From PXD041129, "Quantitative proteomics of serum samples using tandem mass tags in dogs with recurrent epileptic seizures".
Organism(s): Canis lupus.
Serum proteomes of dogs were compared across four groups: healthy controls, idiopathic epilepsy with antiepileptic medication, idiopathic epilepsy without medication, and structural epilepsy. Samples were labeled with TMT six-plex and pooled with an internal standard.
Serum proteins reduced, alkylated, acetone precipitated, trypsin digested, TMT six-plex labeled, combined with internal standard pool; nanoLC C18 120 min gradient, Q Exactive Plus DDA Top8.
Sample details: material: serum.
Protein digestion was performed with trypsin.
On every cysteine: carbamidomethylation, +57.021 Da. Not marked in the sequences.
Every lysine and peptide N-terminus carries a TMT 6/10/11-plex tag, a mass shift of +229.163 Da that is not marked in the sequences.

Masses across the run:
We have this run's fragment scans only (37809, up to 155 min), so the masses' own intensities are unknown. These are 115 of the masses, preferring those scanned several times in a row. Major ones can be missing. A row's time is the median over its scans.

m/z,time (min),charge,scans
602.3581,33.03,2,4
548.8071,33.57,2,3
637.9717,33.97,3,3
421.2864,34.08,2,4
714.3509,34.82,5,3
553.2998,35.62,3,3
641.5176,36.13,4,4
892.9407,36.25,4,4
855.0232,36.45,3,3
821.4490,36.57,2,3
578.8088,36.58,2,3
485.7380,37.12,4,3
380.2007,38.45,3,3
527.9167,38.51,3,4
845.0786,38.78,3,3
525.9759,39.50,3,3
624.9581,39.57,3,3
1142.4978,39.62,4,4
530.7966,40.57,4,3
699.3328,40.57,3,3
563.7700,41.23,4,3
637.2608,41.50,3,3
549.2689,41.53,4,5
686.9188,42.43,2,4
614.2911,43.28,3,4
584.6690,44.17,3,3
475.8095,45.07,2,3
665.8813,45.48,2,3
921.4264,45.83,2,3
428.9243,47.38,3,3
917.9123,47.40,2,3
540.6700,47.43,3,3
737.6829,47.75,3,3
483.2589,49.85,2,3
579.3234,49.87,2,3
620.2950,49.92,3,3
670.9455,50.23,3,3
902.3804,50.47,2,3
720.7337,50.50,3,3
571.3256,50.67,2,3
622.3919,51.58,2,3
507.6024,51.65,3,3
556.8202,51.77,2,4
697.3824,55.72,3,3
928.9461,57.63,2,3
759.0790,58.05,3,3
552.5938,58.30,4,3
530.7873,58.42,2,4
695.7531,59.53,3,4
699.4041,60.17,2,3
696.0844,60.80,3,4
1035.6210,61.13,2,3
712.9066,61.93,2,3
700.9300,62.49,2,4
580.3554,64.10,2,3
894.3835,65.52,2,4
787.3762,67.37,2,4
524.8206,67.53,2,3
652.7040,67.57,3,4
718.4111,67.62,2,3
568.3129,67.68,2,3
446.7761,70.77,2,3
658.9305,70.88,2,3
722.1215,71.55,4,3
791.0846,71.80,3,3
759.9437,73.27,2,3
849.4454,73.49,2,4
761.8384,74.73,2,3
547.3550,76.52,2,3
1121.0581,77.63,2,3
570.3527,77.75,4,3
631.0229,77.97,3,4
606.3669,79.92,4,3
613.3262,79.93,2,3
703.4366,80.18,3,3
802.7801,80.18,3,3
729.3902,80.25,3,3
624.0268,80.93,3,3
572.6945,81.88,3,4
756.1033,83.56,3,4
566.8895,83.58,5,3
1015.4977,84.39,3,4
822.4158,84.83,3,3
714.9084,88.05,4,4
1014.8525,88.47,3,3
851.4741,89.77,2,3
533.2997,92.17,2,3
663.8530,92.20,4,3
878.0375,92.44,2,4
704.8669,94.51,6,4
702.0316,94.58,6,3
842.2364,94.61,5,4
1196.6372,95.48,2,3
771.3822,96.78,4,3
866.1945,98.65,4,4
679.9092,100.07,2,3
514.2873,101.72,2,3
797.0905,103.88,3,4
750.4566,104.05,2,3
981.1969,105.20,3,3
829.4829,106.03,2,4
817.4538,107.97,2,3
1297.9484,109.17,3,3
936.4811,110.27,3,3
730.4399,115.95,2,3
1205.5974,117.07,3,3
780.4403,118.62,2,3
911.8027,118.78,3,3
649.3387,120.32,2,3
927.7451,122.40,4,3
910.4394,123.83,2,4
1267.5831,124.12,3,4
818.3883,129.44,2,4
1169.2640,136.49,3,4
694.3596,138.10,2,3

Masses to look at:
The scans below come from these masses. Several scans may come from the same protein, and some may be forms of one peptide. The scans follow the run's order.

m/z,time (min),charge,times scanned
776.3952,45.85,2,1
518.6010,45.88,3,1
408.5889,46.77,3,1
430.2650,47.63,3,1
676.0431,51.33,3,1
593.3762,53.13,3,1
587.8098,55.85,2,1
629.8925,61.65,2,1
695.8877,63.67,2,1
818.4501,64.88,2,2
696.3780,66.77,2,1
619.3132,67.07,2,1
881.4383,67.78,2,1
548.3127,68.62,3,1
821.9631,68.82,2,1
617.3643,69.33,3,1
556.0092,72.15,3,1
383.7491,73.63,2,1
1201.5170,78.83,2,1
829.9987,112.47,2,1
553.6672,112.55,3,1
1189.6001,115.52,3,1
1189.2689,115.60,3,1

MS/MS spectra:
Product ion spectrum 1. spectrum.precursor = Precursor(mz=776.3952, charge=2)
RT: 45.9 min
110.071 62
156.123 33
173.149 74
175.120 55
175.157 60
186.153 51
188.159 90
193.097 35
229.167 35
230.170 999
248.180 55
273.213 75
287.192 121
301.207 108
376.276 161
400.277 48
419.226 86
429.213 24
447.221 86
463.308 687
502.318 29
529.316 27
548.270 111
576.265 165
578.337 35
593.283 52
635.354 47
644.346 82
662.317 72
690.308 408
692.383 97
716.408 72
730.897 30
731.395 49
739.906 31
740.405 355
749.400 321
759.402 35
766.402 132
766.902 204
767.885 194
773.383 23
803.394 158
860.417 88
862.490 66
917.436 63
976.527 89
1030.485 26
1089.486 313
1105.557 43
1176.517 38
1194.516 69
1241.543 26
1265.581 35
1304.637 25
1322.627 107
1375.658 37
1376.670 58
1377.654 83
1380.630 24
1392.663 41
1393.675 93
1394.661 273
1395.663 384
Possible peptides:
1. GCENIGGGDSK (secure)
Source protein: MACPF domain-containing protein (A0A8C0RAW4)
Assigned peaks:
110.071 62 ?
156.123 33 ?
173.149 74 ?
175.120 55 ?
175.157 60 ?
186.153 51 ?
188.159 90 ?
193.097 35 ?
229.167 35 ?
230.170 999 tag ion
248.180 55 ?
273.213 75 ?
287.192 121 b1
301.207 108 ?
376.276 161 y1
400.277 48 ?
419.226 86 a2
429.213 24 b2-H2O
447.221 86 b2
463.308 687 y2
502.318 29 ?
529.316 27 ?
548.270 111 a3
576.265 165 b3
578.337 35 y3
593.283 52 ?
635.354 47 y4
644.346 82 ?
662.317 72 a4
690.308 408 b4
692.383 97 y5
716.408 72 ?
730.897 30 ?
731.395 49 y6-H2O
739.906 31 ?
740.405 355 ?
749.400 321 y6
759.402 35 ?
766.402 132 ?
766.902 204 ?
767.885 194 prec-NH3(2+)
773.383 23 ?
803.394 158 b5
860.417 88 b6
862.490 66 y7
917.436 63 b7
976.527 89 y8
1030.485 26 ?
1089.486 313 b9
1105.557 43 ?
1176.517 38 b10
1194.516 69 ?
1241.543 26 ?
1265.581 35 ?
1304.637 25 ?
1322.627 107 ?
1375.658 37 ?
1376.670 58 ?
1377.654 83 ?
1380.630 24 ?
1392.663 41 ?
1393.675 93 ?
1394.661 273 ?
1395.663 384 ?

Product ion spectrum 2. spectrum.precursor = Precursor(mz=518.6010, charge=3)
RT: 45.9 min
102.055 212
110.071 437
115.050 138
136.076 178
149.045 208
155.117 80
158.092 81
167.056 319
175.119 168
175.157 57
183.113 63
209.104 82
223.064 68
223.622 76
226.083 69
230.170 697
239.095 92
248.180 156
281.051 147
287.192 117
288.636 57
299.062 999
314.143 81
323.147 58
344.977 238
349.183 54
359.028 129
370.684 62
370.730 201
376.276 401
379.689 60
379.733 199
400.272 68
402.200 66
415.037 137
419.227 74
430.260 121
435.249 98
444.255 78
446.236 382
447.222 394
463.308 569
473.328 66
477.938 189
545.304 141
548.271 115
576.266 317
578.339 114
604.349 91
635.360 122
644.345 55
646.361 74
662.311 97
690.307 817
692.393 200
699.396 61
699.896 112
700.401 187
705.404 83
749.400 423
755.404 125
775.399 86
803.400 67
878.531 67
Possible peptides:
1. GCENIGGGDSK at M+2 (secure)
Source protein: MACPF domain-containing protein (A0A8C0RAW4)
Assigned peaks:
102.055 212 Imm-E
110.071 437 ?
115.050 138 ?
136.076 178 ?
149.045 208 ?
155.117 80 ?
158.092 81 ?
167.056 319 ?
175.119 168 ?
175.157 57 ?
183.113 63 ?
209.104 82 ?
223.064 68 ?
223.622 76 ?
226.083 69 ?
230.170 697 tag ion
239.095 92 ?
248.180 156 ?
281.051 147 ?
287.192 117 b1
288.636 57 ?
299.062 999 ?
314.143 81 ?
323.147 58 ?
344.977 238 ?
349.183 54 ?
359.028 129 ?
370.684 62 ?
370.730 201 ?
376.276 401 y1
379.689 60 ?
379.733 199 ?
400.272 68 ?
402.200 66 ?
415.037 137 ?
419.227 74 a2
430.260 121 ?
435.249 98 ?
444.255 78 ?
446.236 382 ?
447.222 394 b2
463.308 569 y2
473.328 66 ?
477.938 189 ?
545.304 141 ?
548.271 115 a3
576.266 317 b3
578.339 114 y3
604.349 91 ?
635.360 122 y4
644.345 55 ?
646.361 74 ?
662.311 97 a4
690.307 817 b4
692.393 200 ?
699.396 61 ?
699.896 112 ?
700.401 187 ?
705.404 83 ?
749.400 423 y6
755.404 125 ?
775.399 86 a5
803.400 67 b5
878.531 67 ?

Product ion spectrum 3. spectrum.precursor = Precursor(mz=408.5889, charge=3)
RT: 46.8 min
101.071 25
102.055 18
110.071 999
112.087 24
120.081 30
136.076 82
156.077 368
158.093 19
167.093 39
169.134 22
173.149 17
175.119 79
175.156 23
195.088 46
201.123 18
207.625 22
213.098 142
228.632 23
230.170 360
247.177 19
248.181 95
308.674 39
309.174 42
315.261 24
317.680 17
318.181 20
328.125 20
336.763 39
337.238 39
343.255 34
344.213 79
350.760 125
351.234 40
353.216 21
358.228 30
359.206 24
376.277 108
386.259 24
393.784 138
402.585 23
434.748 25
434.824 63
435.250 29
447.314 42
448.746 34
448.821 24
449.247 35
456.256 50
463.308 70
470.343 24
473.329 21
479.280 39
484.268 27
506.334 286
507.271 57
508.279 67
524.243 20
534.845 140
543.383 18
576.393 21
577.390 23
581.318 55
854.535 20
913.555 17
Possible peptides:
1. LKPVDGH (probable)
Source protein: Factor VII-activating protease (A0A8C0TDB5)
Assigned peaks:
101.071 25 ?
102.055 18 ?
110.071 999 Imm-H
112.087 24 ?
120.081 30 ?
136.076 82 ?
156.077 368 y1
158.093 19 ?
167.093 39 ?
169.134 22 ?
173.149 17 ?
175.119 79 ?
175.156 23 ?
195.088 46 y2-H2O
201.123 18 ?
207.625 22 ?
213.098 142 y2
228.632 23 ?
230.170 360 tag ion
247.177 19 ?
248.181 95 ?
308.674 39 ?
309.174 42 ?
315.261 24 a1
317.680 17 ?
318.181 20 ?
328.125 20 y3
336.763 39 ?
337.238 39 ?
343.255 34 b1
344.213 79 ?
350.760 125 b2(2+)
351.234 40 ?
353.216 21 ?
358.228 30 ?
359.206 24 ?
376.277 108 ?
386.259 24 ?
393.784 138 ?
402.585 23 prec-H2O(3+)
434.748 25 ?
434.824 63 ?
435.250 29 ?
447.314 42 ?
448.746 34 ?
448.821 24 b4(2+)
449.247 35 ?
456.256 50 ?
463.308 70 ?
470.343 24 ?
473.329 21 ?
479.280 39 ?
484.268 27 ?
506.334 286 b5(2+)
507.271 57 ?
508.279 67 ?
524.243 20 y5
534.845 140 b6(2+)
543.383 18 ?
576.393 21 ?
577.390 23 ?
581.318 55 ?
854.535 20 ?
913.555 17 ?

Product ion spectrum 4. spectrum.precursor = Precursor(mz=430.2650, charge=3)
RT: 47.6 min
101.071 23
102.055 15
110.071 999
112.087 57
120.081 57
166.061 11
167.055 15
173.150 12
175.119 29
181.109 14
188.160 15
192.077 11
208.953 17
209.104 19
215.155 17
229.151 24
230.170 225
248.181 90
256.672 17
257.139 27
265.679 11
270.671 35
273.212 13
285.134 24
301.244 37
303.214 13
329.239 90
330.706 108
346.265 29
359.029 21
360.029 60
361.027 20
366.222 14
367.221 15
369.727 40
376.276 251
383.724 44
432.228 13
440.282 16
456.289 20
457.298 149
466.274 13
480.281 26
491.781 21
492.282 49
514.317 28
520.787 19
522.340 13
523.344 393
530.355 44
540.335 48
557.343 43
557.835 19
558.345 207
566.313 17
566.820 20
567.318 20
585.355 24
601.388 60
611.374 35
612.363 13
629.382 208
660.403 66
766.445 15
Possible peptides:
1. VQTAHFK (secure)
Source protein: MACPF domain-containing protein (A0A8C0RAW4)
Assigned peaks:
101.071 23 Imm-Q
102.055 15 ?
110.071 999 Imm-H
112.087 57 ?
120.081 57 Imm-F
166.061 11 ?
167.055 15 ?
173.150 12 ?
175.119 29 ?
181.109 14 int. AH-CO
188.160 15 ?
192.077 11 ?
208.953 17 ?
209.104 19 int. AH
215.155 17 ?
229.151 24 ?
230.170 225 tag ion
248.181 90 ?
256.672 17 ?
257.139 27 int. HF-CO
265.679 11 ?
270.671 35 ?
273.212 13 ?
285.134 24 int. HF
301.244 37 a1
303.214 13 ?
329.239 90 b1
330.706 108 y3(2+)
346.265 29 ?
359.029 21 ?
360.029 60 ?
361.027 20 ?
366.222 14 y4(2+)
367.221 15 ?
369.727 40 ?
376.276 251 y1
383.724 44 b5(2+)
432.228 13 ?
440.282 16 ?
456.289 20 ?
457.298 149 b2
466.274 13 ?
480.281 26 ?
491.781 21 ?
492.282 49 ?
514.317 28 ?
520.787 19 ?
522.340 13 ?
523.344 393 y2
530.355 44 a3
540.335 48 b3-H2O
557.343 43 ?
557.835 19 ?
558.345 207 b3
566.313 17 ?
566.820 20 ?
567.318 20 ?
585.355 24 ?
601.388 60 a4
611.374 35 b4-H2O
612.363 13 ?
629.382 208 b4
660.403 66 y3
766.445 15 b5

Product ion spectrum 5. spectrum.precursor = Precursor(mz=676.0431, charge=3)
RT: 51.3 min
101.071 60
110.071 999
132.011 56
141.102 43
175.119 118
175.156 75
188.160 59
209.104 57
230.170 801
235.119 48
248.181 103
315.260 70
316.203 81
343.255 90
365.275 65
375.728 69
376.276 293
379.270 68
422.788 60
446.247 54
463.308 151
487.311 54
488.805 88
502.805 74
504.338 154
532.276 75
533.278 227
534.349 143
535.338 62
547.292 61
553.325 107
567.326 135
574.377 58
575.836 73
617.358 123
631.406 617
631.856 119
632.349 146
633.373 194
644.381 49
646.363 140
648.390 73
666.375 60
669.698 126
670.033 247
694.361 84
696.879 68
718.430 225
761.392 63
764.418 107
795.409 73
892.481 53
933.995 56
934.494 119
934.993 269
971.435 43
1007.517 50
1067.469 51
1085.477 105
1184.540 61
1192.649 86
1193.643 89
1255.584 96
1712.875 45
Possible peptides:
1. KGLSCEQMEQK at M+1 (probable)
Assigned peaks:
101.071 60 Imm-Q
110.071 999 ?
132.011 56 ?
141.102 43 ?
175.119 118 ?
175.156 75 ?
188.160 59 ?
209.104 57 ?
230.170 801 tag ion
235.119 48 ?
248.181 103 ?
315.260 70 ?
316.203 81 ?
343.255 90 ?
365.275 65 ?
375.728 69 ?
376.276 293 y1
379.270 68 b3(2+)
422.788 60 b4(2+)
446.247 54 ?
463.308 151 ?
487.311 54 y2-NH3
488.805 88 ?
502.805 74 b5(2+)
504.338 154 y2
532.276 75 ?
533.278 227 ?
534.349 143 ?
535.338 62 ?
547.292 61 ?
553.325 107 ?
567.326 135 b6(2+)
574.377 58 ?
575.836 73 ?
617.358 123 ?
631.406 617 ?
631.856 119 ?
632.349 146 ?
633.373 194 y3
644.381 49 ?
646.363 140 ?
648.390 73 ?
666.375 60 ?
669.698 126 prec-H2O(3+)
670.033 247 prec-NH3(3+)
694.361 84 ?
696.879 68 b8(2+)
718.430 225 ?
761.392 63 b9(2+)
764.418 107 y4
795.409 73 ?
892.481 53 y5
933.995 56 ?
934.494 119 ?
934.993 269 ?
971.435 43 ?
1007.517 50 ?
1067.469 51 ?
1085.477 105 ?
1184.540 61 ?
1192.649 86 ?
1193.643 89 ?
1255.584 96 ?
1712.875 45 ?

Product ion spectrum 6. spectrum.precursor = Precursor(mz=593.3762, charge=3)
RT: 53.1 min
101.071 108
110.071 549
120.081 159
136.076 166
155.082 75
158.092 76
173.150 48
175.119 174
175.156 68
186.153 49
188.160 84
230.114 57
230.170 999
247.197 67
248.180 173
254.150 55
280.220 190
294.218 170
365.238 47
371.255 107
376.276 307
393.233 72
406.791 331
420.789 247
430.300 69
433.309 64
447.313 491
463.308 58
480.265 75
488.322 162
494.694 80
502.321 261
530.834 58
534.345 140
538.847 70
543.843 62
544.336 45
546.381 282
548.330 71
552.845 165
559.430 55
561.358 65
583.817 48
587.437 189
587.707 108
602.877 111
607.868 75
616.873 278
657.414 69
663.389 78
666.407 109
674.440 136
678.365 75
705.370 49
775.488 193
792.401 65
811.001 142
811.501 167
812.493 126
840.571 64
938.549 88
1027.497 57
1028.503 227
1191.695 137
Possible peptides:
1. KPGVYTQVAK (secure)
Source protein: Factor VII-activating protease (A0A8C0TDB5)
Assigned peaks:
101.071 108 Imm-Q
110.071 549 ?
120.081 159 ?
136.076 166 Imm-Y
155.082 75 int. PG
158.092 76 ?
173.150 48 ?
175.119 174 ?
175.156 68 ?
186.153 49 ?
188.160 84 ?
230.114 57 int. TQ
230.170 999 tag ion
247.197 67 ?
248.180 173 ?
254.150 55 int. PGV
280.220 190 ?
294.218 170 b1(2+)
365.238 47 ?
371.255 107 b3(2+)
376.276 307 y1
393.233 72 ?
406.791 331 ?
420.789 247 b4(2+)
430.300 69 ?
433.309 64 ?
447.313 491 y2
463.308 58 ?
480.265 75 ?
488.322 162 ?
494.694 80 ?
502.321 261 b5(2+)
530.834 58 ?
534.345 140 ?
538.847 70 ?
543.843 62 b6-H2O(2+)
544.336 45 b6-NH3(2+)
546.381 282 y3
548.330 71 ?
552.845 165 b6(2+)
559.430 55 a1
561.358 65 ?
583.817 48 ?
587.437 189 ?
587.707 108 prec-NH3(3+)
602.877 111 ?
607.868 75 b7-H2O(2+)
616.873 278 b7(2+)
657.414 69 y4-NH3
663.389 78 ?
666.407 109 b8(2+)
674.440 136 y4
678.365 75 ?
705.370 49 ?
775.488 193 y5
792.401 65 ?
811.001 142 ?
811.501 167 ?
812.493 126 ?
840.571 64 b4
938.549 88 y6
1027.497 57 ?
1028.503 227 ?
1191.695 137 y9

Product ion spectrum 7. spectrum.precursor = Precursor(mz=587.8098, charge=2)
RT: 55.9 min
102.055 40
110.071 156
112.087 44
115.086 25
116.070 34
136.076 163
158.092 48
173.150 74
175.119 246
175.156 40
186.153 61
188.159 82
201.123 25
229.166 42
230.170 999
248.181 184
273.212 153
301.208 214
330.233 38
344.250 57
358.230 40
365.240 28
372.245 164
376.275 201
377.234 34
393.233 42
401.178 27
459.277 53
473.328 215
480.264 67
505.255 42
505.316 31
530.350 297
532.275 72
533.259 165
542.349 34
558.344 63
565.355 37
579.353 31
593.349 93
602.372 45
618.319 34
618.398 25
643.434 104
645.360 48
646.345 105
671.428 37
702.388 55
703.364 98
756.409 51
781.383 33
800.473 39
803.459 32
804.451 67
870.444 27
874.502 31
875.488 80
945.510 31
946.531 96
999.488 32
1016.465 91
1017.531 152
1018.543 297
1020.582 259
Possible peptides:
1. YSLYNER at M+1 (favoured)
Source protein: Factor VII-activating protease (A0A8C0TDB5), if the peptide is right
Assigned peaks:
102.055 40 Imm-E
110.071 156 ?
112.087 44 Imm-R-NH3
115.086 25 ?
116.070 34 ?
136.076 163 Imm-Y
158.092 48 y1-NH3
173.150 74 ?
175.119 246 y1
175.156 40 ?
186.153 61 ?
188.159 82 ?
201.123 25 ?
229.166 42 ?
230.170 999 tag ion
248.181 184 ?
273.212 153 ?
301.208 214 ?
330.233 38 ?
344.250 57 ?
358.230 40 ?
365.240 28 a1
372.245 164 ?
376.275 201 ?
377.234 34 ?
393.233 42 b1
401.178 27 y3-NH3
459.277 53 ?
473.328 215 ?
480.264 67 b2
505.255 42 ?
505.316 31 ?
530.350 297 ?
532.275 72 ?
533.259 165 ?
542.349 34 ?
558.344 63 ?
565.355 37 a3
579.353 31 ?
593.349 93 b3
602.372 45 ?
618.319 34 ?
618.398 25 ?
643.434 104 ?
645.360 48 ?
646.345 105 ?
671.428 37 ?
702.388 55 ?
703.364 98 ?
756.409 51 b4
781.383 33 y6
800.473 39 ?
803.459 32 ?
804.451 67 ?
870.444 27 ?
874.502 31 ?
875.488 80 ?
945.510 31 ?
946.531 96 ?
999.488 32 b6
1016.465 91 ?
1017.531 152 ?
1018.543 297 ?
1020.582 259 ?

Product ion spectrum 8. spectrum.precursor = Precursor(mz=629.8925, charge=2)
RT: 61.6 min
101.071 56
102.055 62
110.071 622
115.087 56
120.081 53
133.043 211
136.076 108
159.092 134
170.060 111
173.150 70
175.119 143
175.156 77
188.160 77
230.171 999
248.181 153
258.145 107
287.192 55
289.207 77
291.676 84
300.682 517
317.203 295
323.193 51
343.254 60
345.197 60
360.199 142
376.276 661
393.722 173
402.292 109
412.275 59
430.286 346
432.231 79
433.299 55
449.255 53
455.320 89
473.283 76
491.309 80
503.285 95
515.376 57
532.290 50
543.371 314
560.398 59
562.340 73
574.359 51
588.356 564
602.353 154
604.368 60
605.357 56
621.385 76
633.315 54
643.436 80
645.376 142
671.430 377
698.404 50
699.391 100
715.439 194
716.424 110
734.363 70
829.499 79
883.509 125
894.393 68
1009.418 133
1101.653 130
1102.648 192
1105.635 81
Possible peptides:
1. SLLQPDK (secure)
Source protein: MACPF domain-containing protein (A0A8C0RAW4)
Assigned peaks:
101.071 56 Imm-Q
102.055 62 ?
110.071 622 ?
115.087 56 ?
120.081 53 ?
133.043 211 ?
136.076 108 ?
159.092 134 ?
170.060 111 ?
173.150 70 ?
175.119 143 ?
175.156 77 ?
188.160 77 ?
230.171 999 tag ion
248.181 153 ?
258.145 107 ?
287.192 55 ?
289.207 77 a1
291.676 84 ?
300.682 517 ?
317.203 295 b1
323.193 51 ?
343.254 60 ?
345.197 60 ?
360.199 142 ?
376.276 661 y1
393.722 173 ?
402.292 109 a2
412.275 59 b2-H2O
430.286 346 b2
432.231 79 ?
433.299 55 ?
449.255 53 ?
455.320 89 ?
473.283 76 ?
491.309 80 ?
503.285 95 ?
515.376 57 a3
532.290 50 ?
543.371 314 b3
560.398 59 ?
562.340 73 ?
574.359 51 ?
588.356 564 y3
602.353 154 ?
604.368 60 ?
605.357 56 ?
621.385 76 prec-NH3(2+)
633.315 54 ?
643.436 80 a4
645.376 142 ?
671.430 377 b4
698.404 50 y4-H2O
699.391 100 y4-NH3
715.439 194 ?
716.424 110 ?
734.363 70 ?
829.499 79 y5
883.509 125 b6
894.393 68 ?
1009.418 133 ?
1101.653 130 ?
1102.648 192 ?
1105.635 81 ?

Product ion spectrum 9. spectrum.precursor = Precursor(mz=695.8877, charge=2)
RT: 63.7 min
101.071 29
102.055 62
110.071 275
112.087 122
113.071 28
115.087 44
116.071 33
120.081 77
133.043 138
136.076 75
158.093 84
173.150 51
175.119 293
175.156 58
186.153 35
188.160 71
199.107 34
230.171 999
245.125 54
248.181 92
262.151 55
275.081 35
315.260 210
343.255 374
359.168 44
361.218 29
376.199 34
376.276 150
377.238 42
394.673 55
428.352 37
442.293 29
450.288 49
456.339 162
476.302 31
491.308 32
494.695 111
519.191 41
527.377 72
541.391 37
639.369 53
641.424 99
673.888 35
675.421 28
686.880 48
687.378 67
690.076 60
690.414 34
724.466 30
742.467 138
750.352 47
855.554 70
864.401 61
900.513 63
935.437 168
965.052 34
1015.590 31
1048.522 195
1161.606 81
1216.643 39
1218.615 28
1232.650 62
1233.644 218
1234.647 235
Possible peptides:
1. LIANTLCNSR (secure)
Source protein: Factor VII-activating protease (A0A8C0TDB5)
Assigned peaks:
101.071 29 ?
102.055 62 ?
110.071 275 ?
112.087 122 Imm-R-NH3
113.071 28 ?
115.087 44 ?
116.071 33 ?
120.081 77 ?
133.043 138 Imm-C(cam)
136.076 75 ?
158.093 84 y1-NH3
173.150 51 ?
175.119 293 y1
175.156 58 ?
186.153 35 ?
188.160 71 ?
199.107 34 ?
230.171 999 tag ion
245.125 54 y2-NH3
248.181 92 ?
262.151 55 y2
275.081 35 ?
315.260 210 a1
343.255 374 b1
359.168 44 y3-NH3
361.218 29 ?
376.199 34 y3
376.276 150 ?
377.238 42 ?
394.673 55 ?
428.352 37 ?
442.293 29 ?
450.288 49 ?
456.339 162 b2
476.302 31 ?
491.308 32 ?
494.695 111 ?
519.191 41 ?
527.377 72 b3
541.391 37 ?
639.369 53 ?
641.424 99 b4
673.888 35 ?
675.421 28 ?
686.880 48 prec-H2O(2+)
687.378 67 prec-NH3(2+)
690.076 60 ?
690.414 34 ?
724.466 30 ?
742.467 138 b5
750.352 47 y6
855.554 70 b6
864.401 61 y7
900.513 63 ?
935.437 168 y8
965.052 34 ?
1015.590 31 b7
1048.522 195 y9
1161.606 81 ?
1216.643 39 ?
1218.615 28 ?
1232.650 62 ?
1233.644 218 ?
1234.647 235 ?

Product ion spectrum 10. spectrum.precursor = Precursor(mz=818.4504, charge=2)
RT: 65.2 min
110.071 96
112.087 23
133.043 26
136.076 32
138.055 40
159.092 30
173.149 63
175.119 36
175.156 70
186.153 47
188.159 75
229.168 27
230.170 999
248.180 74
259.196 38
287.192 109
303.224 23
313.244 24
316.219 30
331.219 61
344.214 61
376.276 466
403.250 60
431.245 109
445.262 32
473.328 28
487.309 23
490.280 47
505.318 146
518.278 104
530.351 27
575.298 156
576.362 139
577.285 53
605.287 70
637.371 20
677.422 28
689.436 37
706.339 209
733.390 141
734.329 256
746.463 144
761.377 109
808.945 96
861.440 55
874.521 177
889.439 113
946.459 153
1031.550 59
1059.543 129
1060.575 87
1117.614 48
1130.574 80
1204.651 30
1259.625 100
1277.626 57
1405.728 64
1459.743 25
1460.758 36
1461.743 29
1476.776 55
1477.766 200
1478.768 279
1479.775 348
Possible peptides:
1. GGSSGWGAGLAEK at M+1 (secure)
Source protein: MACPF domain-containing protein (A0A8C0RAW4)
Assigned peaks:
110.071 96 ?
112.087 23 ?
133.043 26 ?
136.076 32 ?
138.055 40 ?
159.092 30 Imm-W
173.149 63 ?
175.119 36 ?
175.156 70 ?
186.153 47 ?
188.159 75 ?
229.168 27 ?
230.170 999 tag ion
248.180 74 ?
259.196 38 a1
287.192 109 b1
303.224 23 ?
313.244 24 ?
316.219 30 a2
331.219 61 ?
344.214 61 b2
376.276 466 y1
403.250 60 a3
431.245 109 b3
445.262 32 ?
473.328 28 ?
487.309 23 y2-H2O
490.280 47 a4
505.318 146 y2
518.278 104 b4
530.351 27 ?
575.298 156 b5
576.362 139 y3
577.285 53 ?
605.287 70 ?
637.371 20 ?
677.422 28 ?
689.436 37 y4
706.339 209 ?
733.390 141 ?
734.329 256 ?
746.463 144 y5
761.377 109 b6
808.945 96 prec-H2O(2+)
861.440 55 a8
874.521 177 y7
889.439 113 b8
946.459 153 b9
1031.550 59 a10
1059.543 129 b10
1060.575 87 ?
1117.614 48 y9
1130.574 80 b11
1204.651 30 y10
1259.625 100 b12
1277.626 57 ?
1405.728 64 ?
1459.743 25 ?
1460.758 36 ?
1461.743 29 ?
1476.776 55 ?
1477.766 200 ?
1478.768 279 ?
1479.775 348 ?

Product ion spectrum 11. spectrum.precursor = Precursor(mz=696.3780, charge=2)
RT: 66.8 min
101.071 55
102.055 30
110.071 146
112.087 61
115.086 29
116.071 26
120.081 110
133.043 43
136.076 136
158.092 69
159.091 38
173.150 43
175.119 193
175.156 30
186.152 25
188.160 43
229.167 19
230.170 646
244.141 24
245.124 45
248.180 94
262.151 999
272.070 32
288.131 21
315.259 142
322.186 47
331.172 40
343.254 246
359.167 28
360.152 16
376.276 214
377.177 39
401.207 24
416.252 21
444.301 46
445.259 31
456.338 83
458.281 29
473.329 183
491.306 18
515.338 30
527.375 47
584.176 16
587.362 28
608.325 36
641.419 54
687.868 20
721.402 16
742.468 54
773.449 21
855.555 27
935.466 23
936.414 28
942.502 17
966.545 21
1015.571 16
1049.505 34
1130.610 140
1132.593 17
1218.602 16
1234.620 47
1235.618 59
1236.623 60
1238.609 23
Against scan 9, the neutral mass is about 0.98 Da heavier. Recurring here: scan 9's b2, b3, b4, b5, b6, b7, y1 and y2. Moved by the same mass: that scan's y3 to 377.177, y8 to 936.414, y9 to 1049.505.
Possible peptides:
1. LIANTLCN[Deamidated]SR (secure)
Source protein: Factor VII-activating protease (A0A8C0TDB5)
Assigned peaks:
101.071 55 ?
102.055 30 ?
110.071 146 ?
112.087 61 Imm-R-NH3
115.086 29 ?
116.071 26 ?
120.081 110 ?
133.043 43 Imm-C(cam)
136.076 136 ?
158.092 69 y1-NH3
159.091 38 ?
173.150 43 ?
175.119 193 y1
175.156 30 ?
186.152 25 ?
188.160 43 ?
229.167 19 ?
230.170 646 tag ion
244.141 24 y2-H2O
245.124 45 y2-NH3
248.180 94 ?
262.151 999 y2
272.070 32 ?
288.131 21 ?
315.259 142 a1
322.186 47 ?
331.172 40 ?
343.254 246 b1
359.167 28 y3-H2O
360.152 16 y3-NH3
376.276 214 ?
377.177 39 y3
401.207 24 ?
416.252 21 ?
444.301 46 ?
445.259 31 ?
456.338 83 b2
458.281 29 ?
473.329 183 ?
491.306 18 ?
515.338 30 ?
527.375 47 b3
584.176 16 ?
587.362 28 ?
608.325 36 ?
641.419 54 b4
687.868 20 prec-NH3(2+)
721.402 16 ?
742.468 54 b5
773.449 21 ?
855.555 27 b6
935.466 23 ?
936.414 28 y8
942.502 17 ?
966.545 21 ?
1015.571 16 b7
1049.505 34 y9
1130.610 140 b8
1132.593 17 ?
1218.602 16 ?
1234.620 47 ?
1235.618 59 ?
1236.623 60 ?
1238.609 23 ?

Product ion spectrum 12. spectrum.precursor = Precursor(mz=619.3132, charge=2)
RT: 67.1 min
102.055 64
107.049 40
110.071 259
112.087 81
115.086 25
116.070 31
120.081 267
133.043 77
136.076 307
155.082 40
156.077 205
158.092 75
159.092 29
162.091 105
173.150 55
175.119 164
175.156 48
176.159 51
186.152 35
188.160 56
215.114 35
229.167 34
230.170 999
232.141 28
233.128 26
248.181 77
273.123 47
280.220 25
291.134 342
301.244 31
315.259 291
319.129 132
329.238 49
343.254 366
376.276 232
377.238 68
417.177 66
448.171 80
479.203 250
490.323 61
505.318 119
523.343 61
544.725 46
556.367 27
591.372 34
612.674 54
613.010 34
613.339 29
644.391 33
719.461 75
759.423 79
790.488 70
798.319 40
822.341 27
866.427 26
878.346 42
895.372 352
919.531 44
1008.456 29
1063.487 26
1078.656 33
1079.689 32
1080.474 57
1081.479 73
Possible peptides:
1. LPGFDSCGR (secure)
Source protein: Factor VII-activating protease (A0A8C0TDB5)
Assigned peaks:
102.055 64 ?
107.049 40 ?
110.071 259 ?
112.087 81 Imm-R-NH3
115.086 25 ?
116.070 31 ?
120.081 267 Imm-F
133.043 77 Imm-C(cam)
136.076 307 ?
155.082 40 ?
156.077 205 ?
158.092 75 y1-NH3
159.092 29 ?
162.091 105 ?
173.150 55 ?
175.119 164 y1
175.156 48 ?
176.159 51 ?
186.152 35 ?
188.160 56 ?
215.114 35 y2-NH3
229.167 34 ?
230.170 999 tag ion
232.141 28 y2
233.128 26 ?
248.181 77 ?
273.123 47 ?
280.220 25 ?
291.134 342 ?
301.244 31 ?
315.259 291 a1
319.129 132 ?
329.238 49 ?
343.254 366 b1
376.276 232 ?
377.238 68 ?
417.177 66 int. PGFD
448.171 80 ?
479.203 250 y4
490.323 61 ?
505.318 119 ?
523.343 61 ?
544.725 46 ?
556.367 27 ?
591.372 34 ?
612.674 54 ?
613.010 34 ?
613.339 29 ?
644.391 33 b4
719.461 75 ?
759.423 79 b5
790.488 70 ?
798.319 40 y7
822.341 27 ?
866.427 26 ?
878.346 42 y8-NH3
895.372 352 y8
919.531 44 ?
1008.456 29 ?
1063.487 26 ?
1078.656 33 ?
1079.689 32 ?
1080.474 57 ?
1081.479 73 ?

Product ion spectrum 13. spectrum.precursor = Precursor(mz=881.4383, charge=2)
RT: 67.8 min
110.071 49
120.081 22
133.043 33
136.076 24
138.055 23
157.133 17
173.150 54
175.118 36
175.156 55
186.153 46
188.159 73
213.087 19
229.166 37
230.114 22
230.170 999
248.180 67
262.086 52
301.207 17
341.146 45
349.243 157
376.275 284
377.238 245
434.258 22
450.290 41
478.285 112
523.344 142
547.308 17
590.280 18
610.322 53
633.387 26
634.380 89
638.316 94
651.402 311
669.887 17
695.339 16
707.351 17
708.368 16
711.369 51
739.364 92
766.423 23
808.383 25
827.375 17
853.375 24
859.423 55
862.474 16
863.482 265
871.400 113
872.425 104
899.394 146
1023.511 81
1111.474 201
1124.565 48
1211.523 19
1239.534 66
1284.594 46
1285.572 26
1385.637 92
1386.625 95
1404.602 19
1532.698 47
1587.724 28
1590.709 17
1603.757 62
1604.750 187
Possible peptides:
1. FTCTCPDQFK (secure)
Source protein: Factor VII-activating protease (A0A8C0TDB5)
Assigned peaks:
110.071 49 ?
120.081 22 Imm-F
133.043 33 Imm-C(cam)
136.076 24 ?
138.055 23 ?
157.133 17 ?
173.150 54 ?
175.118 36 ?
175.156 55 ?
186.153 46 ?
188.159 73 ?
213.087 19 int. PD
229.166 37 ?
230.114 22 ?
230.170 999 tag ion
248.180 67 ?
262.086 52 int. TC
301.207 17 ?
341.146 45 int. PDQ
349.243 157 a1
376.275 284 y1
377.238 245 b1
434.258 22 ?
450.290 41 a2
478.285 112 b2
523.344 142 y2
547.308 17 ?
590.280 18 ?
610.322 53 a3
633.387 26 y3-H2O
634.380 89 y3-NH3
638.316 94 b3
651.402 311 y3
669.887 17 ?
695.339 16 ?
707.351 17 ?
708.368 16 ?
711.369 51 a4
739.364 92 b4
766.423 23 y4
808.383 25 ?
827.375 17 ?
853.375 24 ?
859.423 55 ?
862.474 16 ?
863.482 265 y5
871.400 113 a5
872.425 104 prec-H2O(2+)
899.394 146 b5
1023.511 81 y6
1111.474 201 b7
1124.565 48 y7
1211.523 19 ?
1239.534 66 b8
1284.594 46 y8
1285.572 26 ?
1385.637 92 y9
1386.625 95 ?
1404.602 19 ?
1532.698 47 ?
1587.724 28 ?
1590.709 17 ?
1603.757 62 ?
1604.750 187 ?

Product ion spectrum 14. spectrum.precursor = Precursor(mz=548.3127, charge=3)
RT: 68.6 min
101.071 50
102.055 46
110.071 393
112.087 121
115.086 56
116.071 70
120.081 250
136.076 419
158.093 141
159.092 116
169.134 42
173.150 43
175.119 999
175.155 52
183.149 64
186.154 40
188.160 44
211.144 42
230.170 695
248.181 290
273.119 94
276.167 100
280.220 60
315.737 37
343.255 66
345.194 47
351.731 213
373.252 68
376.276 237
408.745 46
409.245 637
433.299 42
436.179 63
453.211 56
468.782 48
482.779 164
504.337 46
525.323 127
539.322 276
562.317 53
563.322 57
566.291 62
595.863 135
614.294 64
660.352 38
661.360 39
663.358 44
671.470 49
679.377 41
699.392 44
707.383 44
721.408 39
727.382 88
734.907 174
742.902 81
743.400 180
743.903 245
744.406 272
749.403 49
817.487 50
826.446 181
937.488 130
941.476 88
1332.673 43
Possible peptides:
1. KDDFLIYDR (secure)
Source protein: Selenoprotein P (SELENOP, A0A8C0MFL1)
Assigned peaks:
101.071 50 ?
102.055 46 ?
110.071 393 ?
112.087 121 Imm-R-NH3
115.086 56 ?
116.071 70 ?
120.081 250 Imm-F
136.076 419 Imm-Y
158.093 141 y1-NH3
159.092 116 ?
169.134 42 ?
173.150 43 ?
175.119 999 y1
175.155 52 ?
183.149 64 ?
186.154 40 ?
188.160 44 ?
211.144 42 ?
230.170 695 tag ion
248.181 290 ?
273.119 94 y2-NH3
276.167 100 ?
280.220 60 ?
315.737 37 ?
343.255 66 ?
345.194 47 ?
351.731 213 b2(2+)
373.252 68 ?
376.276 237 ?
408.745 46 ?
409.245 637 b3(2+)
433.299 42 ?
436.179 63 y3-NH3
453.211 56 y3
468.782 48 ?
482.779 164 b4(2+)
504.337 46 ?
525.323 127 ?
539.322 276 b5(2+)
562.317 53 ?
563.322 57 ?
566.291 62 y4
595.863 135 b6(2+)
614.294 64 ?
660.352 38 ?
661.360 39 y5-H2O
663.358 44 ?
671.470 49 ?
679.377 41 y5
699.392 44 ?
707.383 44 ?
721.408 39 ?
727.382 88 ?
734.907 174 b8(2+)
742.902 81 ?
743.400 180 ?
743.903 245 ?
744.406 272 ?
749.403 49 ?
817.487 50 b3
826.446 181 y6
937.488 130 ?
941.476 88 y7
1332.673 43 ?

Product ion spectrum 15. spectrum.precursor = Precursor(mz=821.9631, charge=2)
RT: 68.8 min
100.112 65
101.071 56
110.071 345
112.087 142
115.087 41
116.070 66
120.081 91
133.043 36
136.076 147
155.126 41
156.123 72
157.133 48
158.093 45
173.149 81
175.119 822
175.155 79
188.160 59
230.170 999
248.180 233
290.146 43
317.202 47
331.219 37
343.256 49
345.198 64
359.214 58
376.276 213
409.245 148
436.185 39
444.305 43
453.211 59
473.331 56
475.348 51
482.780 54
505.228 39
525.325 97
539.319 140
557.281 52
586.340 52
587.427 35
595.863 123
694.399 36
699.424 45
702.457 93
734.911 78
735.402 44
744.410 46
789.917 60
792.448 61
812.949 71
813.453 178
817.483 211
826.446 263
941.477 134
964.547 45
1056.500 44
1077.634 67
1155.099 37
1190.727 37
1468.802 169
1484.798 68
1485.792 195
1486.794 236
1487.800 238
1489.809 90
The same neutral mass as scan 14, at another charge and at about the same time. Recurring here: scan 14's b4(2+), b5(2+), b6(2+), b8(2+), y1, y3, y6 and y7.
Possible peptides:
1. KDDFLIYDR (secure)
Source protein: Selenoprotein P (SELENOP, A0A8C0MFL1)
Assigned peaks:
100.112 65 ?
101.071 56 ?
110.071 345 ?
112.087 142 Imm-R-NH3
115.087 41 ?
116.070 66 ?
120.081 91 Imm-F
133.043 36 ?
136.076 147 Imm-Y
155.126 41 ?
156.123 72 ?
157.133 48 ?
158.093 45 y1-NH3
173.149 81 ?
175.119 822 y1
175.155 79 ?
188.160 59 ?
230.170 999 tag ion
248.180 233 ?
290.146 43 y2
317.202 47 ?
331.219 37 ?
343.256 49 ?
345.198 64 ?
359.214 58 ?
376.276 213 ?
409.245 148 ?
436.185 39 y3-NH3
444.305 43 ?
453.211 59 y3
473.331 56 ?
475.348 51 ?
482.780 54 b4(2+)
505.228 39 ?
525.325 97 ?
539.319 140 b5(2+)
557.281 52 ?
586.340 52 ?
587.427 35 b1
595.863 123 b6(2+)
694.399 36 ?
699.424 45 ?
702.457 93 b2
734.911 78 b8(2+)
735.402 44 ?
744.410 46 ?
789.917 60 ?
792.448 61 ?
812.949 71 prec-H2O(2+)
813.453 178 prec-NH3(2+)
817.483 211 b3
826.446 263 y6
941.477 134 y7
964.547 45 b4
1056.500 44 y8
1077.634 67 b5
1155.099 37 ?
1190.727 37 b6
1468.802 169 b8
1484.798 68 ?
1485.792 195 ?
1486.794 236 ?
1487.800 238 ?
1489.809 90 ?

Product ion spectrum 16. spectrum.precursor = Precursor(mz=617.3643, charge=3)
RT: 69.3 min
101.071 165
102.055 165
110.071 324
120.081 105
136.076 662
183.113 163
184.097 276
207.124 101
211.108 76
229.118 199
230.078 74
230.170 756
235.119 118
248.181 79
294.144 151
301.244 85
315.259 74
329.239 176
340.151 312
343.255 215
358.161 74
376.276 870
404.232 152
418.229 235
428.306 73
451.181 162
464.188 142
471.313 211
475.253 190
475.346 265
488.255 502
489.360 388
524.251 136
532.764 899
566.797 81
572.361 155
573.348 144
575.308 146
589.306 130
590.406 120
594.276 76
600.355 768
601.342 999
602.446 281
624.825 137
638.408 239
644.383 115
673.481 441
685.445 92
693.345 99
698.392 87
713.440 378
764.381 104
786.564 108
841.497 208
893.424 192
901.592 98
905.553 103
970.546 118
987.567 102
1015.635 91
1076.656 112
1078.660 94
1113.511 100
Possible peptides:
1. EEIPHNDIALLK (secure)
Source protein: Factor VII-activating protease (A0A8C0TDB5)
Assigned peaks:
101.071 165 ?
102.055 165 Imm-E
110.071 324 Imm-H
120.081 105 ?
136.076 662 ?
183.113 163 ?
184.097 276 ?
207.124 101 int. PH-CO
211.108 76 ?
229.118 199 int. DI
230.078 74 int. ND
230.170 756 tag ion
235.119 118 int. PH
248.181 79 ?
294.144 151 ?
301.244 85 ?
315.259 74 ?
329.239 176 ?
340.151 312 ?
343.255 215 ?
358.161 74 ?
376.276 870 y1
404.232 152 ?
418.229 235 b5(2+)
428.306 73 ?
451.181 162 ?
464.188 142 int. PHND
471.313 211 ?
475.253 190 b6(2+)
475.346 265 ?
488.255 502 b2
489.360 388 y2
524.251 136 b7-NH3(2+)
532.764 899 b7(2+)
566.797 81 ?
572.361 155 ?
573.348 144 a3
575.308 146 ?
589.306 130 b8(2+)
590.406 120 ?
594.276 76 ?
600.355 768 ?
601.342 999 b3
602.446 281 y3
624.825 137 b9(2+)
638.408 239 ?
644.383 115 ?
673.481 441 y4
685.445 92 ?
693.345 99 ?
698.392 87 b4
713.440 378 ?
764.381 104 ?
786.564 108 y5
841.497 208 ?
893.424 192 ?
901.592 98 y6
905.553 103 ?
970.546 118 ?
987.567 102 ?
1015.635 91 y7
1076.656 112 ?
1078.660 94 ?
1113.511 100 ?

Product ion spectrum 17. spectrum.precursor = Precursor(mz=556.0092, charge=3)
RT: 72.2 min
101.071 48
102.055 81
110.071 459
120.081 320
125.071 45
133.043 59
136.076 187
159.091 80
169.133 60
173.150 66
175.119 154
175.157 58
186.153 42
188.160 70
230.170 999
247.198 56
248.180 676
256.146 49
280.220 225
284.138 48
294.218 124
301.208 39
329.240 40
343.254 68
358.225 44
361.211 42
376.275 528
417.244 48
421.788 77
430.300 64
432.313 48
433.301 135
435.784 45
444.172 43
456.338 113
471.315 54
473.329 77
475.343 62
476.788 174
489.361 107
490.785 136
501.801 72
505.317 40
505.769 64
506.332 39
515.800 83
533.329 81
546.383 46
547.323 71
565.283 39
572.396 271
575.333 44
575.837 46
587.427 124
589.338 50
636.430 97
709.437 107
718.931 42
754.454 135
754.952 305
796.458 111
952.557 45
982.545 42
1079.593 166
Possible peptides:
1. KPWCFIK (secure)
Source protein: Factor VII-activating protease (A0A8C0TDB5)
Assigned peaks:
101.071 48 ?
102.055 81 ?
110.071 459 ?
120.081 320 Imm-F
125.071 45 ?
133.043 59 Imm-C(cam)
136.076 187 ?
159.091 80 Imm-W
169.133 60 ?
173.150 66 ?
175.119 154 ?
175.157 58 ?
186.153 42 ?
188.160 70 ?
230.170 999 tag ion
247.198 56 ?
248.180 676 ?
256.146 49 ?
280.220 225 ?
284.138 48 ?
294.218 124 b1(2+)
301.208 39 ?
329.240 40 ?
343.254 68 ?
358.225 44 ?
361.211 42 ?
376.275 528 y1
417.244 48 ?
421.788 77 ?
430.300 64 ?
432.313 48 ?
433.301 135 ?
435.784 45 b3(2+)
444.172 43 int. PWC
456.338 113 ?
471.315 54 ?
473.329 77 ?
475.343 62 ?
476.788 174 ?
489.361 107 y2
490.785 136 ?
501.801 72 ?
505.317 40 ?
505.769 64 ?
506.332 39 ?
515.800 83 b4(2+)
533.329 81 ?
546.383 46 ?
547.323 71 ?
565.283 39 ?
572.396 271 ?
575.333 44 ?
575.837 46 ?
587.427 124 b1
589.338 50 b5(2+)
636.430 97 y3
709.437 107 ?
718.931 42 ?
754.454 135 ?
754.952 305 ?
796.458 111 y4
952.557 45 ?
982.545 42 y5
1079.593 166 y6

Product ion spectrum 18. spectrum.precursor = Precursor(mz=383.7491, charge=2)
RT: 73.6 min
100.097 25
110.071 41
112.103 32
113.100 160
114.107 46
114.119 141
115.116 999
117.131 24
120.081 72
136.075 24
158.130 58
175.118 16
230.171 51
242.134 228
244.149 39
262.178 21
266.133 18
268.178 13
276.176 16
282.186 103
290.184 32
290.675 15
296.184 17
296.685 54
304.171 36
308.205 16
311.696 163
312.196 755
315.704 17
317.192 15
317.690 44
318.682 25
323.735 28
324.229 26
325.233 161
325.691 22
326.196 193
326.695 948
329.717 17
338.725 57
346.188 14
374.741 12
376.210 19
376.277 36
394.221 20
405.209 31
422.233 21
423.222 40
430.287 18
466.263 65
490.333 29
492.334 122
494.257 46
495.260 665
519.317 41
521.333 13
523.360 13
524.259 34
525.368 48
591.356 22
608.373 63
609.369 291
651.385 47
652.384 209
Possible peptides: unknown

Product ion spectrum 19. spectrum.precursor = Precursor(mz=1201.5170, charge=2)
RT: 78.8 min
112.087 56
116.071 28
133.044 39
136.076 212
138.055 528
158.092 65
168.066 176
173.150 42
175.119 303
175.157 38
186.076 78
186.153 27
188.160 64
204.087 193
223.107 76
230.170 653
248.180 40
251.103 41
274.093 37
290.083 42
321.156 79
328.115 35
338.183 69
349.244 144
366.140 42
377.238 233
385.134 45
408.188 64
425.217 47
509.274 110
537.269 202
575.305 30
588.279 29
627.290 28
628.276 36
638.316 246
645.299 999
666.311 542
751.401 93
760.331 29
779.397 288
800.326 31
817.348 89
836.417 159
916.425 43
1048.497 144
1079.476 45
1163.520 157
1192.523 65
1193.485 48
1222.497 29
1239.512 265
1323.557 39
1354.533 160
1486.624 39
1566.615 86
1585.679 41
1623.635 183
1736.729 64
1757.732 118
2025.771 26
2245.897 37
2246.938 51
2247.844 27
Possible peptides:
1. FCEIGPDDCYVGDGYSYR (secure)
Source protein: Factor VII-activating protease (A0A8C0TDB5)
Assigned peaks:
112.087 56 Imm-R-NH3
116.071 28 ?
133.044 39 Imm-C(cam)
136.076 212 Imm-Y
138.055 528 ?
158.092 65 y1-NH3
168.066 176 ?
173.150 42 ?
175.119 303 y1
175.157 38 ?
186.076 78 ?
186.153 27 ?
188.160 64 ?
204.087 193 ?
223.107 76 int. YS-CO
230.170 653 tag ion
248.180 40 ?
251.103 41 int. YS
274.093 37 ?
290.083 42 int. CE
321.156 79 y2-NH3
328.115 35 int. PDD
338.183 69 y2
349.244 144 a1
366.140 42 ?
377.238 233 b1
385.134 45 int. GPDD
408.188 64 y3-NH3
425.217 47 y3
509.274 110 a2
537.269 202 b2
575.305 30 ?
588.279 29 y4
627.290 28 y5-H2O
628.276 36 y5-NH3
638.316 246 a3
645.299 999 y5
666.311 542 b3
751.401 93 a4
760.331 29 y6
779.397 288 b4
800.326 31 y7-NH3
817.348 89 y7
836.417 159 b5
916.425 43 y8
1048.497 144 b7
1079.476 45 y9
1163.520 157 b8
1192.523 65 prec-H2O(2+)
1193.485 48 ?
1222.497 29 y10-NH3
1239.512 265 y10
1323.557 39 b9
1354.533 160 y11
1486.624 39 b10
1566.615 86 y13
1585.679 41 b11
1623.635 183 y14
1736.729 64 y15
1757.732 118 b13
2025.771 26 ?
2245.897 37 ?
2246.938 51 ?
2247.844 27 ?

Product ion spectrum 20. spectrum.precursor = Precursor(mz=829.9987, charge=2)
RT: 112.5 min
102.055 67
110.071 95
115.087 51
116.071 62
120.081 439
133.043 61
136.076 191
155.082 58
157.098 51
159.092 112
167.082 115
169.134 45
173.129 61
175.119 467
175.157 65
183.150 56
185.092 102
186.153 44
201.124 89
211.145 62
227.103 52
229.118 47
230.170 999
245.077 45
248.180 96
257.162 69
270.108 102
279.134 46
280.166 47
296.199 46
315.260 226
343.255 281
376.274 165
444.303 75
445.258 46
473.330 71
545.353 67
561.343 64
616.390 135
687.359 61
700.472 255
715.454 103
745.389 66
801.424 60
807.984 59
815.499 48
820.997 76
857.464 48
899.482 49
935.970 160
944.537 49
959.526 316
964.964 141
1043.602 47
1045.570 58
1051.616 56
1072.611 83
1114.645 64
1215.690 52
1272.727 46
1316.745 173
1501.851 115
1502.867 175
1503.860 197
Possible peptides:
1. LTTAVEDIISLVR (secure)
Source protein: MACPF domain-containing protein (A0A8C0RAW4)
Assigned peaks:
102.055 67 Imm-E
110.071 95 ?
115.087 51 ?
116.071 62 ?
120.081 439 ?
133.043 61 ?
136.076 191 ?
155.082 58 ?
157.098 51 ?
159.092 112 ?
167.082 115 ?
169.134 45 ?
173.129 61 ?
175.119 467 y1
175.157 65 ?
183.150 56 ?
185.092 102 ?
186.153 44 ?
201.124 89 ?
211.145 62 ?
227.103 52 ?
229.118 47 ?
230.170 999 tag ion
245.077 45 ?
248.180 96 ?
257.162 69 y2-NH3
270.108 102 ?
279.134 46 ?
280.166 47 ?
296.199 46 ?
315.260 226 a1
343.255 281 b1
376.274 165 ?
444.303 75 b2
445.258 46 ?
473.330 71 ?
545.353 67 b3
561.343 64 ?
616.390 135 b4
687.359 61 ?
700.472 255 y6
715.454 103 b5
745.389 66 ?
801.424 60 ?
807.984 59 ?
815.499 48 y7
820.997 76 prec-H2O(2+)
857.464 48 ?
899.482 49 ?
935.970 160 ?
944.537 49 y8
959.526 316 b7
964.964 141 ?
1043.602 47 y9
1045.570 58 ?
1051.616 56 ?
1072.611 83 b8
1114.645 64 y10
1215.690 52 y11
1272.727 46 b10
1316.745 173 y12
1501.851 115 ?
1502.867 175 ?
1503.860 197 ?

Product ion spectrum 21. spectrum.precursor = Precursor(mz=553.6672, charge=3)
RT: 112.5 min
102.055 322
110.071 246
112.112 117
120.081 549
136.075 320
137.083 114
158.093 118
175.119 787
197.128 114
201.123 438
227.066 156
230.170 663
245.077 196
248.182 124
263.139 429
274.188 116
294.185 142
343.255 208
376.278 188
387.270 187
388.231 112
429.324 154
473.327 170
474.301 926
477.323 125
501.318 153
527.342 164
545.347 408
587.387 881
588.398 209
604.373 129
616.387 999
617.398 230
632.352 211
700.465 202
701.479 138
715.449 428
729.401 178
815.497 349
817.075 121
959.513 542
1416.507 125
Same neutral mass as scan 20, at another charge and at about the same time. Shared peaks include scan 20's b1, b3, b4, b5, b7, y1, y6 and y7.
Possible peptides:
1. LTTAVEDIISLVR (secure)
Source protein: MACPF domain-containing protein (A0A8C0RAW4)
Assigned peaks:
102.055 322 Imm-E
110.071 246 ?
112.112 117 ?
120.081 549 ?
136.075 320 ?
137.083 114 ?
158.093 118 y1-NH3
175.119 787 y1
197.128 114 ?
201.123 438 int. IS
227.066 156 int. ED-H2O
230.170 663 tag ion
245.077 196 int. ED
248.182 124 ?
263.139 429 ?
274.188 116 y2
294.185 142 ?
343.255 208 b1
376.278 188 ?
387.270 187 y3
388.231 112 ?
429.324 154 ?
473.327 170 ?
474.301 926 y4
477.323 125 ?
501.318 153 ?
527.342 164 b3-H2O
545.347 408 b3
587.387 881 y5
588.398 209 ?
604.373 129 ?
616.387 999 b4
617.398 230 ?
632.352 211 ?
700.465 202 y6
701.479 138 ?
715.449 428 b5
729.401 178 ?
815.497 349 y7
817.075 121 ?
959.513 542 b7
1416.507 125 ?

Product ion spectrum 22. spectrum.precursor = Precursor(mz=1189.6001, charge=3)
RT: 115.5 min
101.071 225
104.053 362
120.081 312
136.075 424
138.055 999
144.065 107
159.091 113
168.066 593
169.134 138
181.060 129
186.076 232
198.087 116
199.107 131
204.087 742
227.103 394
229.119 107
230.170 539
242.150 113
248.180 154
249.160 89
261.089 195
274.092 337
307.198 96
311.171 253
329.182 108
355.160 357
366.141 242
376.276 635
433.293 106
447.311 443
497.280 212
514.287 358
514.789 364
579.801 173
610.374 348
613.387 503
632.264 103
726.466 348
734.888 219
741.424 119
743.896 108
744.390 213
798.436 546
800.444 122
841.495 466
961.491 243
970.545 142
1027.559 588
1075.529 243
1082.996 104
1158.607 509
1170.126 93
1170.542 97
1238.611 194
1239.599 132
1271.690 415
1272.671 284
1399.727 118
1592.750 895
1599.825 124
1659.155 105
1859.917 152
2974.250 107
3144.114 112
Possible peptides:
1. GNIVLDEGMLQSLMELPEQYNYGMYAK at M+2 (secure)
Source protein: MACPF domain-containing protein (A0A8C0RAW4)
Assigned peaks:
101.071 225 Imm-Q
104.053 362 Imm-M
120.081 312 ?
136.075 424 Imm-Y
138.055 999 ?
144.065 107 ?
159.091 113 ?
168.066 593 ?
169.134 138 ?
181.060 129 ?
186.076 232 ?
198.087 116 ?
199.107 131 int. PE-CO
204.087 742 ?
227.103 394 int. PE
229.119 107 int. LD
230.170 539 tag ion
242.150 113 int. LQ
248.180 154 ?
249.160 89 ?
261.089 195 int. ME
274.092 337 ?
307.198 96 ?
311.171 253 int. LQS-H2O
329.182 108 int. LQS
355.160 357 int. PEQ
366.141 242 ?
376.276 635 y1
433.293 106 ?
447.311 443 y2
497.280 212 ?
514.287 358 ?
514.789 364 ?
579.801 173 ?
610.374 348 y3
613.387 503 b4
632.264 103 int. PEQYN
726.466 348 b5
734.888 219 ?
741.424 119 y4
743.896 108 ?
744.390 213 ?
798.436 546 y5
800.444 122 ?
841.495 466 b6
961.491 243 y6
970.545 142 b7
1027.559 588 b8
1075.529 243 y7
1082.996 104 ?
1158.607 509 b9
1170.126 93 ?
1170.542 97 ?
1238.611 194 y8
1239.599 132 ?
1271.690 415 b10
1272.671 284 ?
1399.727 118 b11
1592.750 895 y11
1599.825 124 ?
1659.155 105 ?
1859.917 152 b15
2974.250 107 ?
3144.114 112 ?

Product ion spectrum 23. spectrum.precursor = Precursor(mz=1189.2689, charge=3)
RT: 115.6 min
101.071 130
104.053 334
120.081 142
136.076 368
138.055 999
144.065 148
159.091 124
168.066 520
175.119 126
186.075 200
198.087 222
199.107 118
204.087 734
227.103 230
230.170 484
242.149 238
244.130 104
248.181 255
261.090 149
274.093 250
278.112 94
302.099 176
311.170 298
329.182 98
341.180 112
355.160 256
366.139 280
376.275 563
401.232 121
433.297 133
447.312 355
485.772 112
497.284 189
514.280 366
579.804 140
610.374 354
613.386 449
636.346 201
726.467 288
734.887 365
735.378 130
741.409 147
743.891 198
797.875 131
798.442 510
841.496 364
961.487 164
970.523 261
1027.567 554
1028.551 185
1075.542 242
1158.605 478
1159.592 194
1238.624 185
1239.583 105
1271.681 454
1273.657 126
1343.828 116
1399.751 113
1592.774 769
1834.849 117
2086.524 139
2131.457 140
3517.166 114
Possible peptides:
1. GNIVLDEGMLQSLMELPEQYNYGMYAK at M+1 (secure)
Source protein: MACPF domain-containing protein (A0A8C0RAW4)
Assigned peaks:
101.071 130 Imm-Q
104.053 334 Imm-M
120.081 142 ?
136.076 368 Imm-Y
138.055 999 ?
144.065 148 ?
159.091 124 ?
168.066 520 ?
175.119 126 ?
186.075 200 ?
198.087 222 ?
199.107 118 int. PE-CO
204.087 734 ?
227.103 230 int. PE
230.170 484 tag ion
242.149 238 int. LQ
244.130 104 ?
248.181 255 ?
261.090 149 int. ME
274.093 250 ?
278.112 94 int. YN
302.099 176 int. DEG
311.170 298 int. LQS-H2O
329.182 98 int. LQS
341.180 112 ?
355.160 256 int. PEQ
366.139 280 ?
376.275 563 y1
401.232 121 b2
433.297 133 ?
447.312 355 y2
485.772 112 ?
497.284 189 b3-NH3
514.280 366 ?
579.804 140 ?
610.374 354 y3
613.386 449 b4
636.346 201 ?
726.467 288 b5
734.887 365 ?
735.378 130 ?
741.409 147 y4
743.891 198 ?
797.875 131 ?
798.442 510 y5
841.496 364 b6
961.487 164 y6
970.523 261 b7
1027.567 554 b8
1028.551 185 ?
1075.542 242 y7
1158.605 478 b9
1159.592 194 ?
1238.624 185 y8
1239.583 105 ?
1271.681 454 b10
1273.657 126 ?
1343.828 116 ?
1399.751 113 b11
1592.774 769 y11
1834.849 117 ?
2086.524 139 ?
2131.457 140 ?
3517.166 114 ?

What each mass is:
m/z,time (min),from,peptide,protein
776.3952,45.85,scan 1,GCENIGGGDSK,MACPF domain-containing protein (A0A8C0RAW4)
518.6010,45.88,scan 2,GCENIGGGDSK at M+2,MACPF domain-containing protein (A0A8C0RAW4)
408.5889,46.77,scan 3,LKPVDGH,Factor VII-activating protease (A0A8C0TDB5)
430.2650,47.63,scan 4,VQTAHFK,MACPF domain-containing protein (A0A8C0RAW4)
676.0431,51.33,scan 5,KGLSCEQMEQK at M+1,-
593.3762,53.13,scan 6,KPGVYTQVAK,Factor VII-activating protease (A0A8C0TDB5)
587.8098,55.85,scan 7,YSLYNER at M+1 (uncertain),"Factor VII-activating protease (A0A8C0TDB5), if the peptide is right"
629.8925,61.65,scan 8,SLLQPDK,MACPF domain-containing protein (A0A8C0RAW4)
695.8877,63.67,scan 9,LIANTLCNSR,Factor VII-activating protease (A0A8C0TDB5)
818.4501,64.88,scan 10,GGSSGWGAGLAEK at M+1,MACPF domain-containing protein (A0A8C0RAW4)
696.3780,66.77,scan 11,LIANTLCN[Deamidated]SR,Factor VII-activating protease (A0A8C0TDB5)
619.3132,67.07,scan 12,LPGFDSCGR,Factor VII-activating protease (A0A8C0TDB5)
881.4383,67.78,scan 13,FTCTCPDQFK,Factor VII-activating protease (A0A8C0TDB5)
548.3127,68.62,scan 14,KDDFLIYDR,SELENOP
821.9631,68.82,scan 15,KDDFLIYDR,SELENOP
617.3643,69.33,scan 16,EEIPHNDIALLK,Factor VII-activating protease (A0A8C0TDB5)
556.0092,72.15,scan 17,KPWCFIK,Factor VII-activating protease (A0A8C0TDB5)
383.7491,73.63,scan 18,unknown,-
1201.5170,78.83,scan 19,FCEIGPDDCYVGDGYSYR,Factor VII-activating protease (A0A8C0TDB5)
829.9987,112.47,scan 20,LTTAVEDIISLVR,MACPF domain-containing protein (A0A8C0RAW4)
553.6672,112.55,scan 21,LTTAVEDIISLVR,MACPF domain-containing protein (A0A8C0RAW4)
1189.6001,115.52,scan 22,GNIVLDEGMLQSLMELPEQYNYGMYAK at M+2,MACPF domain-containing protein (A0A8C0RAW4)
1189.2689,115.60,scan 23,GNIVLDEGMLQSLMELPEQYNYGMYAK at M+1,MACPF domain-containing protein (A0A8C0RAW4)

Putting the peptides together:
- Scans 1, 2, 4, 8, 10, 20, 21, 22 and 23: 6 peptides of MACPF domain-containing protein (A0A8C0RAW4). These scans cover residues 65-71, 299-305, 309-335, 403-413 and 417-442 of its 589 residues.
- Scans 3, 6, 9, 11, 12, 13, 16, 17 and 19: 8 peptides of Factor VII-activating protease (A0A8C0TDB5). These scans cover residues 172-181, 184-201, 252-258, 293-301, 402-420, 468-477 and 533-542 of its 557 residues. Scan 7 may belong here too.